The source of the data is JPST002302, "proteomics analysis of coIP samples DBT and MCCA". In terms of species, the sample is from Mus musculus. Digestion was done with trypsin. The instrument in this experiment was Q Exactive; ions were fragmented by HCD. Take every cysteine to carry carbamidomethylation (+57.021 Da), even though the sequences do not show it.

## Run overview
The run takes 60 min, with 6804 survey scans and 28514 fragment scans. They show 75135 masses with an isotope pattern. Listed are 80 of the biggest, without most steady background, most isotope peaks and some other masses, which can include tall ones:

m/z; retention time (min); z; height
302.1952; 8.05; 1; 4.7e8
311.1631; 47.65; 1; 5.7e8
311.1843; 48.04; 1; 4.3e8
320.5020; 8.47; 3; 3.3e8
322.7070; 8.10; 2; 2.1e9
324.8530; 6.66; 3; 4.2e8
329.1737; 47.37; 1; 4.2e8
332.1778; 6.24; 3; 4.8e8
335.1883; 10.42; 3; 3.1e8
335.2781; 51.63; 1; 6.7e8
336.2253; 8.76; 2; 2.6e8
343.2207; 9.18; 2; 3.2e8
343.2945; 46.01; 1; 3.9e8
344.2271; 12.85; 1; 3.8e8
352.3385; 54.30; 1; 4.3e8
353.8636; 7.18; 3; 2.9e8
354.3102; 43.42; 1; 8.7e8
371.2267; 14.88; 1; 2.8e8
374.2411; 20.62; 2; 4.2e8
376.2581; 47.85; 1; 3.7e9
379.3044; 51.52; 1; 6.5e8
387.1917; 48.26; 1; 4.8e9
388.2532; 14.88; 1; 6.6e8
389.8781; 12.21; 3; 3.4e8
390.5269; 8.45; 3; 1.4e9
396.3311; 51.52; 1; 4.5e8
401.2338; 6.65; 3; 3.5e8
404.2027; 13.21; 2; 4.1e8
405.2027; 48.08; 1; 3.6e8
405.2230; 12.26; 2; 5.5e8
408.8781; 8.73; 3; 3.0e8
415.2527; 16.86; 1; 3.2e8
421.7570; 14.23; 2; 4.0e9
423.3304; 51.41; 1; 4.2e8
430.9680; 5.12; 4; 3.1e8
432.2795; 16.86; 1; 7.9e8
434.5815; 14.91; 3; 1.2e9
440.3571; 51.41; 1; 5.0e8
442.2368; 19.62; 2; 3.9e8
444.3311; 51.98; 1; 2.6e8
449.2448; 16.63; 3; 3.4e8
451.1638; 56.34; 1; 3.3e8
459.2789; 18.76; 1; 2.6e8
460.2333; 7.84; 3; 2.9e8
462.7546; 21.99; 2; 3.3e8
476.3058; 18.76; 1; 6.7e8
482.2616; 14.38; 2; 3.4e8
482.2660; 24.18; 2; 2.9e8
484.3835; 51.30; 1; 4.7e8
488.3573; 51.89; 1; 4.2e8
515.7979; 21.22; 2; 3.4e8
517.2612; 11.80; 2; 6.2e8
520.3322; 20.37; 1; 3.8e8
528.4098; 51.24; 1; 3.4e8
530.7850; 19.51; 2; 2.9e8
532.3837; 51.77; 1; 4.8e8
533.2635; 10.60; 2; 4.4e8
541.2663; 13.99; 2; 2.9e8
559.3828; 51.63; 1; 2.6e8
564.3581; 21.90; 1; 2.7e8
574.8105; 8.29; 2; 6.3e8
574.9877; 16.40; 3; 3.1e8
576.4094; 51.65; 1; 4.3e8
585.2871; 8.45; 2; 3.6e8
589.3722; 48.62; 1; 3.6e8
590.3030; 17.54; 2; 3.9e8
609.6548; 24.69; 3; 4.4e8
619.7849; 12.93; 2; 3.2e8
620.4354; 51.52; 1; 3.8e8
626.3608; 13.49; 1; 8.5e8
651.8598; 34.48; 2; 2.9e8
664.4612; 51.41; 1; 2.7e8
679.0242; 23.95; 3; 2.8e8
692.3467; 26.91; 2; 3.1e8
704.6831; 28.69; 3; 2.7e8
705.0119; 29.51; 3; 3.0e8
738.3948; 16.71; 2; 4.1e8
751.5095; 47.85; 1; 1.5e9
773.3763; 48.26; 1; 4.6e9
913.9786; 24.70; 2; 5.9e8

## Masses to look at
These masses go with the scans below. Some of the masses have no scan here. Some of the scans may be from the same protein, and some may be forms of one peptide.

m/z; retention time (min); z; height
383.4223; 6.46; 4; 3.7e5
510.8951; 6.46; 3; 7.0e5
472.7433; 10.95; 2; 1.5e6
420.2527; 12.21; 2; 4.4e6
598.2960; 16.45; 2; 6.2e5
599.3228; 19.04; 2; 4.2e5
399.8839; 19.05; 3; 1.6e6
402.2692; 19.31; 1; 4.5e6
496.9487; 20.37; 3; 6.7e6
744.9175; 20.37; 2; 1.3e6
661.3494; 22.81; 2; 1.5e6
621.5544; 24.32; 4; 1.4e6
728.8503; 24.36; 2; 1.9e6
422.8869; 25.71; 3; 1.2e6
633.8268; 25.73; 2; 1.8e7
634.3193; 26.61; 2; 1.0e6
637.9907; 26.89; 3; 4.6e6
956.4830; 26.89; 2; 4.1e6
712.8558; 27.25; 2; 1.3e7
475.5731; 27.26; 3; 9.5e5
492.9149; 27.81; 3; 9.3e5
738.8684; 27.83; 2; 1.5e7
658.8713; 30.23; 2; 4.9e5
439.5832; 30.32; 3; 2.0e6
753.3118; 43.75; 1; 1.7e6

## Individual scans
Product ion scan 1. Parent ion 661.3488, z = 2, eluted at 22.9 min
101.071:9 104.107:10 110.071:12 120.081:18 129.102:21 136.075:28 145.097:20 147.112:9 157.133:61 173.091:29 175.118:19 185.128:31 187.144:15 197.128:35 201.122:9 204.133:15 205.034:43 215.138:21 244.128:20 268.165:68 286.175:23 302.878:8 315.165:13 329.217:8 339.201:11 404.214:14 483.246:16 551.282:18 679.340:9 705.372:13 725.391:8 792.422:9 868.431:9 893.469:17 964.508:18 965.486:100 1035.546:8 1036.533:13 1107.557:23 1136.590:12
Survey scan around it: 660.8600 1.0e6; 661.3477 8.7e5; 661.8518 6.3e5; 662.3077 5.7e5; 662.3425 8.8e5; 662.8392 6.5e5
Plausible peptides:
1. AITAATLQFAEGK with an M+1 precursor (90%)
Protein: Spectrin beta chain, erythrocytic (Sptb, P15508)
Peak identities:
mz,ion
147.112,y1
204.133,y2
404.214,y4
551.282,y5
679.340,y6
792.422,y7
893.469,y8
964.508,y9
1035.546,y10
1136.590,y11
185.128,b2
286.175,b3
129.102,y1-18
315.165,y3-18
268.165,b3-18
339.201,b4-18
157.133,a2
145.097,int(TA-28)
173.091,int(TA)
187.144,int(IT-28)
197.128,int(IT-18)
215.138,int(IT)
244.128,int(TAA)
101.071,imm. Q
120.081,imm. F

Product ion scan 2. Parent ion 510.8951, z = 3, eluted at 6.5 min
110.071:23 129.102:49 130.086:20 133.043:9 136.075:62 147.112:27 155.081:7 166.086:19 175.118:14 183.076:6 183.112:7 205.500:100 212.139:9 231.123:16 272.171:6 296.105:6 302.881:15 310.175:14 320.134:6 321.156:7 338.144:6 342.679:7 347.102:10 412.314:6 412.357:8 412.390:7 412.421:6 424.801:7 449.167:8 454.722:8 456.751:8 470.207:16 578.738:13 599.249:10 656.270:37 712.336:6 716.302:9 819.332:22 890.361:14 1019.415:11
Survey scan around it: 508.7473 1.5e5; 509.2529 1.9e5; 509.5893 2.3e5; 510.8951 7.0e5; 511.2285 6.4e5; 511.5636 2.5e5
Plausible peptides:
1. VM[Oxidation]KHEAYGECYK (99%)
Protein: Collagen alpha-2(VI) chain (Col6a2, Q02788)
Peak identities:
mz,ion
147.112,y1
310.175,y2
470.207,y3
599.249,y4
656.270,y5
819.332,y6
890.361,y7
1019.415,y8
578.738,y9^2+
716.302,y11^2+
321.156,b5^2+
712.336,b6
129.102,y1-18
130.086,y1-17
183.112,b2-64
320.134,int(HEA-18)
338.144,int(HEA)
347.102,int(GEC)
110.071,imm. H
133.043,imm. C(cam)
136.075,imm. Y

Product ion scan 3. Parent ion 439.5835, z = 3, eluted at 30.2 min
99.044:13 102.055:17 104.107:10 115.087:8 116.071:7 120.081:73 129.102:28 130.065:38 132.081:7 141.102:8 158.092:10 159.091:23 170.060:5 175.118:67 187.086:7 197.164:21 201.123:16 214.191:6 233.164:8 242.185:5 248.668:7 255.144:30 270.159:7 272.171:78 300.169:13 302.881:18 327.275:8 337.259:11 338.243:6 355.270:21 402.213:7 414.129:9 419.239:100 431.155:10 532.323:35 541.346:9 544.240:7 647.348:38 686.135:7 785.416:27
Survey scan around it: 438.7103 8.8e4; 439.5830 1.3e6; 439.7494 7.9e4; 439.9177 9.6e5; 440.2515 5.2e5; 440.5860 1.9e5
Plausible peptides:
1. KIIWEDIFPR (99%)
Protein: Glycogen debranching enzyme (Agl, F8VPN4)
Peak identities:
mz,ion
175.118,y1
272.171,y2
419.239,y3
532.323,y4
647.348,y5
242.185,b2
355.270,b3
541.346,b4
785.416,b6
158.092,y1-17
255.144,y2-17
402.213,y3-17
337.259,b3-18
338.243,b3-17
214.191,a2
327.275,a3
300.169,int(IW)
431.155,int(WED)
544.240,int(IWED)
102.055,imm. E
120.081,imm. F
159.091,imm. W

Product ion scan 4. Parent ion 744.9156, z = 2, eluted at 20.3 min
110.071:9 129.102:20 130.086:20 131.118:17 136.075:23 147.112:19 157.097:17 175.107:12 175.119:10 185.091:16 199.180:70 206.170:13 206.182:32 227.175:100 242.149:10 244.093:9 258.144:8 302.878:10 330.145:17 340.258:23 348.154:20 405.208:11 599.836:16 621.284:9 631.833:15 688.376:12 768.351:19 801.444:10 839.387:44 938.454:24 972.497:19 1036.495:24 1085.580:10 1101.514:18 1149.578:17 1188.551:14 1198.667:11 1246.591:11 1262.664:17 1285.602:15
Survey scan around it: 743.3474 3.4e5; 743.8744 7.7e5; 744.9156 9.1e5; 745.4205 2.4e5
Plausible peptides:
1. ILLLNEM[Oxidation]EKLEK (90%)
Protein: Glycogen debranching enzyme (Agl, F8VPN4)
Peak identities:
mz,ion
147.112,y1
1036.495,y8
1149.578,y9
1262.664,y10
631.833,y10^2+
688.376,y11^2+
227.175,b2
340.258,b3
972.497,b8
129.102,y1-18
130.086,y1-17
258.144,y2-18
1085.580,y9-64
1198.667,y10-64
599.836,y10-64^2+
199.180,a2
244.093,int(NE)

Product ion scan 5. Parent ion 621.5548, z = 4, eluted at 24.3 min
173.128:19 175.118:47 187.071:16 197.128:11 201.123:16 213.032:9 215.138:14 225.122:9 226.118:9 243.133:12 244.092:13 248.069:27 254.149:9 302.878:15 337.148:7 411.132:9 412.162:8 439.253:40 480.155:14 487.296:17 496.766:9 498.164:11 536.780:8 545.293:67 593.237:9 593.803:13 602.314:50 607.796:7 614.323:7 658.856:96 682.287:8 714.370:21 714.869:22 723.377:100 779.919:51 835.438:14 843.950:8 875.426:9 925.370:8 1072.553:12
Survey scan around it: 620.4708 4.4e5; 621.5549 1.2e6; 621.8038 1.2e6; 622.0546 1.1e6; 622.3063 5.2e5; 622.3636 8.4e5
Plausible peptides:
1. SCYSLADQLELNPDFSRPSKR (99%)
Protein: Glycogen debranching enzyme (Agl, F8VPN4)
Peak identities:
mz,ion
175.118,y1
487.296,y4
215.138,y5^3+
439.253,y7^2+
496.766,y8^2+
545.293,y9^2+
602.314,y10^2+
658.856,y11^2+
723.377,y12^2+
779.919,y13^2+
843.950,y14^2+
248.069,b2
411.132,b3
498.164,b4
682.287,b6
925.370,b8
1072.553,y9-17
536.780,y9-17^2+
593.803,y10-17^2+
714.370,y12-18^2+
714.869,y12-17^2+
835.438,y14-17^2+
480.155,b4-18
593.237,b5-18
173.128,int(SL-28)
187.071,int(AD)
201.123,int(SL)
225.122,int(LE-18)
243.133,int(LE)
244.092,int(DQ)

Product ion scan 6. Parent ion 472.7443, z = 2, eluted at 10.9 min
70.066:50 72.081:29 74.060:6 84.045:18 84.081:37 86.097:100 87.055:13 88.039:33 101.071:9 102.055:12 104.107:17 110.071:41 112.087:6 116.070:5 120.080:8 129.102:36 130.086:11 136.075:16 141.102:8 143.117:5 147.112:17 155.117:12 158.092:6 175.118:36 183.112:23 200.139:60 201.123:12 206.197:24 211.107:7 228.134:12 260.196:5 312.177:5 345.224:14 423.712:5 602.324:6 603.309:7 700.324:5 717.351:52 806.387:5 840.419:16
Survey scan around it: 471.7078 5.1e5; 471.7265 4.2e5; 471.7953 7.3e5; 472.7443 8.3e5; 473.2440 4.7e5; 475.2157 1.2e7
Plausible peptides:
1. NLNEQ[Deamidated]GLR (70%)
2. NLN[Deamidated]EQGLR (30%)
Too few site-determining ions to place the modification firmly.
Protein: Collagen alpha-2(VI) chain (Col6a2, Q02788)
Peak identities, taking the likeliest candidate:
mz,ion
175.118,y1
345.224,y3
603.309,y5
717.351,y6
228.134,b2
158.092,y1-17
700.324,y6-17
211.107,b2-17
87.055,a1
200.139,a2
84.045,imm. E-18
86.097,imm. L/I
102.055,imm. E
112.087,imm. R-17

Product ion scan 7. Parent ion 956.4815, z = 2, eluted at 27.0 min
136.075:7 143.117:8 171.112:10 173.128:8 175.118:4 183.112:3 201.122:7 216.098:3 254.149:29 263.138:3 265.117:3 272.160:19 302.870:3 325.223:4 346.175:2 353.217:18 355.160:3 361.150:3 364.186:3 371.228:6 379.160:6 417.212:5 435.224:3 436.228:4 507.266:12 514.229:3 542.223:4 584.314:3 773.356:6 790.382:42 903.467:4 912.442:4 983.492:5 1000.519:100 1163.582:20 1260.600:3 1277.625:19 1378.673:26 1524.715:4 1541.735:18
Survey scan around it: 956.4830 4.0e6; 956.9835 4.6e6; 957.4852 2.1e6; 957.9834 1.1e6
Plausible peptides:
1. AVTVYTNYPLPGEAFNR (99%)
Protein: Glycogen debranching enzyme (Agl, F8VPN4)
Peak identities:
mz,ion
175.118,y1
436.228,y3
507.266,y4
790.382,y7
903.467,y8
1000.519,y9
1163.582,y10
1277.625,y11
1378.673,y12
1541.735,y13
171.112,b2
272.160,b3
371.228,b4
912.442,b8
773.356,y7-17
983.492,y9-17
1260.600,y11-17
1524.715,y13-17
254.149,b3-18
353.217,b4-18
143.117,a2
173.128,int(VT-28)
183.112,int(VT-18)
201.122,int(VT)
216.098,int(TN)
263.138,int(VY)
265.117,int(YT)
346.175,int(TVY-18)
355.160,int(PGEA)
361.150,int(YTN-18)
364.186,int(TVY)
379.160,int(YTN)
542.223,int(YTNY)
136.075,imm. Y

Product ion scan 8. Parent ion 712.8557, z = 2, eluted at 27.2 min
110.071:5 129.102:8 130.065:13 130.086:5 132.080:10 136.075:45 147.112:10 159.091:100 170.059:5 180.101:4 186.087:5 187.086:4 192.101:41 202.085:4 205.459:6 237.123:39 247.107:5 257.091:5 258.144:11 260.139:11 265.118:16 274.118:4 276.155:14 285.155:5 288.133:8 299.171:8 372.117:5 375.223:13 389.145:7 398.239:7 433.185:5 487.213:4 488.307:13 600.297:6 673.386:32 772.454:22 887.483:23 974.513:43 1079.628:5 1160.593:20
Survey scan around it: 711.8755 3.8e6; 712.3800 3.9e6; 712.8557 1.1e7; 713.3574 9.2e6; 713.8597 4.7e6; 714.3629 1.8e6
Plausible peptides:
1. YTWSDVGQLVEK (99%)
Protein: Glycogen debranching enzyme (Agl, F8VPN4)
Peak identities:
mz,ion
147.112,y1
276.155,y2
375.223,y3
488.307,y4
673.386,y6
772.454,y7
887.483,y8
974.513,y9
1160.593,y10
265.118,b2
129.102,y1-18
130.086,y1-17
258.144,y2-18
247.107,b2-18
433.185,b3-18
237.123,a2
186.087,int(GQ)
260.139,int(TW-28)
274.118,int(WS)
285.155,int(VGQ)
288.133,int(TW)
299.171,int(GQL)
389.145,int(WSD)
398.239,int(VGQL)
136.075,imm. Y
159.091,imm. W

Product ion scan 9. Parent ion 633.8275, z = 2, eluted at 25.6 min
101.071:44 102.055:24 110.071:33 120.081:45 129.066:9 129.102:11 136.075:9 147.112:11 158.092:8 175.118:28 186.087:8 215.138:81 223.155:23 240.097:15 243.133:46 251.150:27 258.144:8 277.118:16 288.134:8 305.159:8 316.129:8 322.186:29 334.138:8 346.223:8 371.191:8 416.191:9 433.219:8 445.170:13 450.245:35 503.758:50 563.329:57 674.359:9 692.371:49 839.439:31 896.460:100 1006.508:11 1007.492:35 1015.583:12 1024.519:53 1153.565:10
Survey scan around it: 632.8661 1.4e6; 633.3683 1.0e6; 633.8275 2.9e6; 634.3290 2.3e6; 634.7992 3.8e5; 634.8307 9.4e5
Plausible peptides:
1. LEQGFELQFR (99%)
Protein: Glycogen debranching enzyme (Agl, F8VPN4)
Peak identities:
mz,ion
175.118,y1
322.186,y2
450.245,y3
563.329,y4
692.371,y5
839.439,y6
896.460,y7
1024.519,y8
1153.565,y9
243.133,b2
371.191,b3
158.092,y1-17
305.159,y2-17
433.219,y3-17
674.359,y5-18
1006.508,y8-18
1007.492,y8-17
503.758,y8-18^2+
215.138,a2
186.087,int(QG)
277.118,int(FE)
316.129,int(GFE-18)
334.138,int(GFE)
101.071,imm. Q
102.055,imm. E
120.081,imm. F

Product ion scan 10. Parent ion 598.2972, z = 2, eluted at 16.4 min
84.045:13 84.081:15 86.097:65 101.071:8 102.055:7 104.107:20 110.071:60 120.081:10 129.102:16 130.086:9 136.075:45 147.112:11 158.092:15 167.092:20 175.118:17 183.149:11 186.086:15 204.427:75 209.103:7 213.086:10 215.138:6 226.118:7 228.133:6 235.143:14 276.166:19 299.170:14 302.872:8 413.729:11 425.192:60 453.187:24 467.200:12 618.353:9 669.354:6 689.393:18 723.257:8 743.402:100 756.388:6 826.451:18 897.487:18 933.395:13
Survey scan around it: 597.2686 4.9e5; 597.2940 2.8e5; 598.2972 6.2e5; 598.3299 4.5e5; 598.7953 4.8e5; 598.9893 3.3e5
Plausible peptides:
1. [Gln->pyro-Glu]-QFGHPQIETR (90%)
Protein: Spectrin beta chain, erythrocytic (Sptb, P15508)
Peak identities:
mz,ion
175.118,y1
276.166,y2
743.402,y6
453.187,b4
158.092,y1-17
84.045,a1
425.192,a4
86.097,imm. L/I
101.071,imm. Q
102.055,imm. E
110.071,imm. H
120.081,imm. F

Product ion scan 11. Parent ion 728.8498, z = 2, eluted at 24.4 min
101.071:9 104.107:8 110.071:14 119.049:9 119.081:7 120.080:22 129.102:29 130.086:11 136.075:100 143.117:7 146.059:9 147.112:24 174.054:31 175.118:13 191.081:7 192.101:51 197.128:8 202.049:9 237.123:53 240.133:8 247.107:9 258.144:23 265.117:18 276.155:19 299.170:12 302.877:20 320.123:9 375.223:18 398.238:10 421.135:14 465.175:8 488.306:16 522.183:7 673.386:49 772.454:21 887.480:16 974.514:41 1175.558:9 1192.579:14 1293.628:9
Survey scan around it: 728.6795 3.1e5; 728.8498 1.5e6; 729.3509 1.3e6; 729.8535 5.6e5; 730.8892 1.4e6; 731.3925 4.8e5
Relative to scan 8, the neutral mass is about 31.99 Da heavier. Recurring here: that scan's y1, y2, y3, y4, y6, y7, y8 and y9. Moved by the same mass: scan 8's y10 to 1192.579.
Plausible peptides:
1. YTW[Dioxidation]SDVGQLVEK (90%)
Protein: Glycogen debranching enzyme (Agl, F8VPN4)
Peak identities:
mz,ion
147.112,y1
276.155,y2
375.223,y3
488.306,y4
673.386,y6
772.454,y7
887.480,y8
974.514,y9
1192.579,y10
1293.628,y11
265.117,b2
129.102,y1-18
130.086,y1-17
258.144,y2-18
1175.558,y10-17
247.107,b2-18
465.175,b3-18
237.123,a2
299.170,int(GQL)
320.123,int(TW[Dioxidation])
398.238,int(VGQL)
421.135,int(W[Dioxidation]SD)
522.183,int(TW[Dioxidation]SD)
101.071,imm. Q
136.075,imm. Y

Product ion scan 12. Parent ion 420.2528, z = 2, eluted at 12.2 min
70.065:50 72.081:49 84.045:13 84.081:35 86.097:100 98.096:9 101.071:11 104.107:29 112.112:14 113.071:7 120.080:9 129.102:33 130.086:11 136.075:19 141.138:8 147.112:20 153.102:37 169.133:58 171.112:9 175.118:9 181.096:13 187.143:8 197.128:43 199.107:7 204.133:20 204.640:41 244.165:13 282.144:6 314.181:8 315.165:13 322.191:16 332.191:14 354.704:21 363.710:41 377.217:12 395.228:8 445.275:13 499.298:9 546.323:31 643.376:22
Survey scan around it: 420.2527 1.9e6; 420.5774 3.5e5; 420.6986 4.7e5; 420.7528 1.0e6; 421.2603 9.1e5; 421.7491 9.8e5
Plausible peptides:
1. [Delta:H(2)C(2)]-LGPTLQGK (80%)
Protein: Glycogen debranching enzyme (Agl, F8VPN4), if the peptide is right
Peak identities:
mz,ion
147.112,y1
204.133,y2
332.191,y3
445.275,y4
546.323,y5
643.376,y6
322.191,y6^2+
197.128,b2
395.228,b4
129.102,y1-18
130.086,y1-17
314.181,y3-18
315.165,y3-17
377.217,b4-18
112.112,a1
169.133,a2
171.112,int(PT-28)
181.096,int(PT-18)
199.107,int(PT)
70.065,imm. P
84.045,imm. Q-17
84.081,imm. K-17
86.097,imm. L/I
101.071,imm. Q

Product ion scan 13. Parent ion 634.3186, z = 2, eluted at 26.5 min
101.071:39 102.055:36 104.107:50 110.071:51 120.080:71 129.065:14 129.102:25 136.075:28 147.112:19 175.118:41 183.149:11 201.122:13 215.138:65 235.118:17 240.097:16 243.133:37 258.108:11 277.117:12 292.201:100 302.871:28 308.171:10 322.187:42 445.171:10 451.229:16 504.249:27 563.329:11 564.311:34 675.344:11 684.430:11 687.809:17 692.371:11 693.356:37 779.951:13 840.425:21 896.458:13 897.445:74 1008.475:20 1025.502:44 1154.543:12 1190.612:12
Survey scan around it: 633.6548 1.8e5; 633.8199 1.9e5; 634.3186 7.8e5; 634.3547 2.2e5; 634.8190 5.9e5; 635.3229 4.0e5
Against scan 9, the neutral mass is about 0.98 Da heavier. The peaks in common include that scan's b2, y1 and y2. Shifted by that mass: that scan's y3 to 451.229, y4 to 564.311, y5 to 693.356, y6 to 840.425, y7 to 897.445.
Plausible peptides:
1. LEQGFELQ[Deamidated]FR (99%)
Protein: Glycogen debranching enzyme (Agl, F8VPN4)
Peak identities:
mz,ion
175.118,y1
322.187,y2
451.229,y3
564.311,y4
693.356,y5
840.425,y6
897.445,y7
1025.502,y8
1154.543,y9
243.133,b2
675.344,y5-18
1008.475,y8-17
504.249,y8-18^2+
215.138,a2
240.097,int(EQ-18)
258.108,int(EQ)
277.117,int(FE)
101.071,imm. Q
102.055,imm. E
120.080,imm. F

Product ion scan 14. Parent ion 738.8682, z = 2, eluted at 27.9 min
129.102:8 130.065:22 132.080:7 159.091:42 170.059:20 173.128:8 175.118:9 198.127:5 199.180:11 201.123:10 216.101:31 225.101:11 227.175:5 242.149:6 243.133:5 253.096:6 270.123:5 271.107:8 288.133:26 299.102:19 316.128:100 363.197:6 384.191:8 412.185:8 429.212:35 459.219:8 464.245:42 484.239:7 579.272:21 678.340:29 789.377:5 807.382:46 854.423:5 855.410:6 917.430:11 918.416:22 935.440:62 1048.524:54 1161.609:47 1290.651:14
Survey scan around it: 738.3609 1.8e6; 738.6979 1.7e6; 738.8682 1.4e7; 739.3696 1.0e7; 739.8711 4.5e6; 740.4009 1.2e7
Plausible peptides:
1. WELLQQ[Deamidated]VN[Deamidated]TSTR (99%)
Protein: Keratin, type II cytoskeletal 1b (Krt77, Q6IFZ6) (or a close relative), a common contaminant
Peak identities:
mz,ion
175.118,y1
363.197,y3
464.245,y4
579.272,y5
678.340,y6
807.382,y7
935.440,y8
1048.524,y9
1161.609,y10
1290.651,y11
316.128,b2
429.212,b3
789.377,y7-18
917.430,y8-18
918.416,y8-17
459.219,y8-18^2+
288.133,a2
199.180,int(LL-28)
227.175,int(LL)
242.149,int(LQ)
243.133,int(EL)
159.091,imm. W

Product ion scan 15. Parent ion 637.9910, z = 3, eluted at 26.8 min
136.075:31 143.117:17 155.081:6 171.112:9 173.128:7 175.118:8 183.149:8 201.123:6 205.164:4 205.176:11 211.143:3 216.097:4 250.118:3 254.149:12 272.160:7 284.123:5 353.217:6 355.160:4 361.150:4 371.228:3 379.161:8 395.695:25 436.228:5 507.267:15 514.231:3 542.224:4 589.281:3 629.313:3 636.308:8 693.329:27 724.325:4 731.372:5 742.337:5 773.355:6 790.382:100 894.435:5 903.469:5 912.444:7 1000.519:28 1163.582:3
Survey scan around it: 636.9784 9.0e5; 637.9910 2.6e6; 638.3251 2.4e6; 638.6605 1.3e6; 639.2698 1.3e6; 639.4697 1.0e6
Same neutral mass as scan 7, in a different charge state and at about the same time. Recurring here: scan 7's b8, y1, y3, y4, y7, y8, y9 and y10.
Plausible peptides:
1. AVTVYTNYPLPGEAFNR (99%)
Protein: Glycogen debranching enzyme (Agl, F8VPN4)
Peak identities:
mz,ion
175.118,y1
436.228,y3
507.267,y4
636.308,y5
693.329,y6
790.382,y7
395.695,y7^2+
903.469,y8
1000.519,y9
1163.582,y10
171.112,b2
272.160,b3
371.228,b4
912.444,b8
773.355,y7-17
254.149,b3-18
353.217,b4-18
731.372,b7-18
894.435,b8-18
143.117,a2
155.081,int(PG)
173.128,int(VT-28)
183.149,int(PL-28)
201.123,int(VT)
211.143,int(PL)
216.097,int(TN)
284.123,int(PGE)
355.160,int(PGEA)
361.150,int(YTN-18)
379.161,int(YTN)
542.224,int(YTNY)
136.075,imm. Y

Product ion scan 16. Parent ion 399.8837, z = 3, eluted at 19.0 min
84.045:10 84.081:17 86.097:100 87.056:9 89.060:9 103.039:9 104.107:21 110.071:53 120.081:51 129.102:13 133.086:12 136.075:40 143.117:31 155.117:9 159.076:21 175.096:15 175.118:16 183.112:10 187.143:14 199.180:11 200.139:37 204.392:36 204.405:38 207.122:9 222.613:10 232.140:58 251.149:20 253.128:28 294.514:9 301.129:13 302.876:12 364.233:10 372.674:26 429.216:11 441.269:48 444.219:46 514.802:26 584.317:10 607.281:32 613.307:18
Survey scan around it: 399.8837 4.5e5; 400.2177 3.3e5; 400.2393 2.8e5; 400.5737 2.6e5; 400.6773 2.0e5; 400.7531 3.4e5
Plausible peptides:
1. NLLLHYPDGR (99%)
Protein: Isoform 2 of Sarcalumenin (Srl, Q7TQ48-1)
Peak identities:
mz,ion
175.118,y1
232.140,y2
444.219,y4
222.613,y4^2+
607.281,y5
372.674,y6^2+
429.216,y7^2+
87.056,a1
200.139,a2
251.149,int(LH)
301.129,int(HY)
364.233,int(LLH)
86.097,imm. L/I
110.071,imm. H
136.075,imm. Y

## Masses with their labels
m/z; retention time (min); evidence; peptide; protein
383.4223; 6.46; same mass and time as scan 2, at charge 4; VM[Oxidation]KHEAYGECYK; Col6a2
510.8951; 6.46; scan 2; VM[Oxidation]KHEAYGECYK; Col6a2
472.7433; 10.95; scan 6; NLNEQ[Deamidated]GLR (site uncertain); Col6a2
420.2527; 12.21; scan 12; [Delta:H(2)C(2)]-LGPTLQGK (uncertain); Agl, if the peptide is right
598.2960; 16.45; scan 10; [Gln->pyro-Glu]-QFGHPQIETR; Sptb
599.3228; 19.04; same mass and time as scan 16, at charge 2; NLLLHYPDGR; Srl
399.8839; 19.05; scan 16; NLLLHYPDGR; Srl
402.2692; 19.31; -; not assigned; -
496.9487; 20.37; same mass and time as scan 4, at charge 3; ILLLNEM[Oxidation]EKLEK; Agl
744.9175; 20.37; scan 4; ILLLNEM[Oxidation]EKLEK; Agl
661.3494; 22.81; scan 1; AITAATLQFAEGK with an M+1 precursor; Sptb
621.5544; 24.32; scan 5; SCYSLADQLELNPDFSRPSKR; Agl
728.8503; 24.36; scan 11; YTW[Dioxidation]SDVGQLVEK; Agl
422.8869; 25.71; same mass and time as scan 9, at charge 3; LEQGFELQFR; Agl
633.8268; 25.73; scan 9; LEQGFELQFR; Agl
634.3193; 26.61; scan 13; LEQGFELQ[Deamidated]FR; Agl
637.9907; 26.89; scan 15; AVTVYTNYPLPGEAFNR; Agl
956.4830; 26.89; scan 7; AVTVYTNYPLPGEAFNR; Agl
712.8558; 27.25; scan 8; YTWSDVGQLVEK; Agl
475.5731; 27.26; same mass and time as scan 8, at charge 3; YTWSDVGQLVEK; Agl
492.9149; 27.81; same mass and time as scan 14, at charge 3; WELLQQ[Deamidated]VN[Deamidated]TSTR; Krt77 (or a close relative), a contaminant
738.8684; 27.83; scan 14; WELLQQ[Deamidated]VN[Deamidated]TSTR; Krt77 (or a close relative), a contaminant
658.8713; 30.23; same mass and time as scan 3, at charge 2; KIIWEDIFPR; Agl
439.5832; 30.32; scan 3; KIIWEDIFPR; Agl
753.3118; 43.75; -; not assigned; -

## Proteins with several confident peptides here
- Scans 1 and 10: 2 peptides of Spectrin beta chain, erythrocytic (Sptb, P15508). These scans cover residues 578-590 and 700-709 of its 2128 residues.
- Scans 2 and 6: 2 peptides of Collagen alpha-2(VI) chain (Col6a2, Q02788). These scans cover residues 210-217 and 252-263 of its 1034 residues.
- Scans 3, 4, 5, 7, 8, 9, 11, 13 and 15: 6 peptides of Glycogen debranching enzyme (Agl, F8VPN4). These scans cover residues 9-20, 25-34, 43-59, 171-203 and 286-295 of its 1532 residues. Scan 12 may belong here too.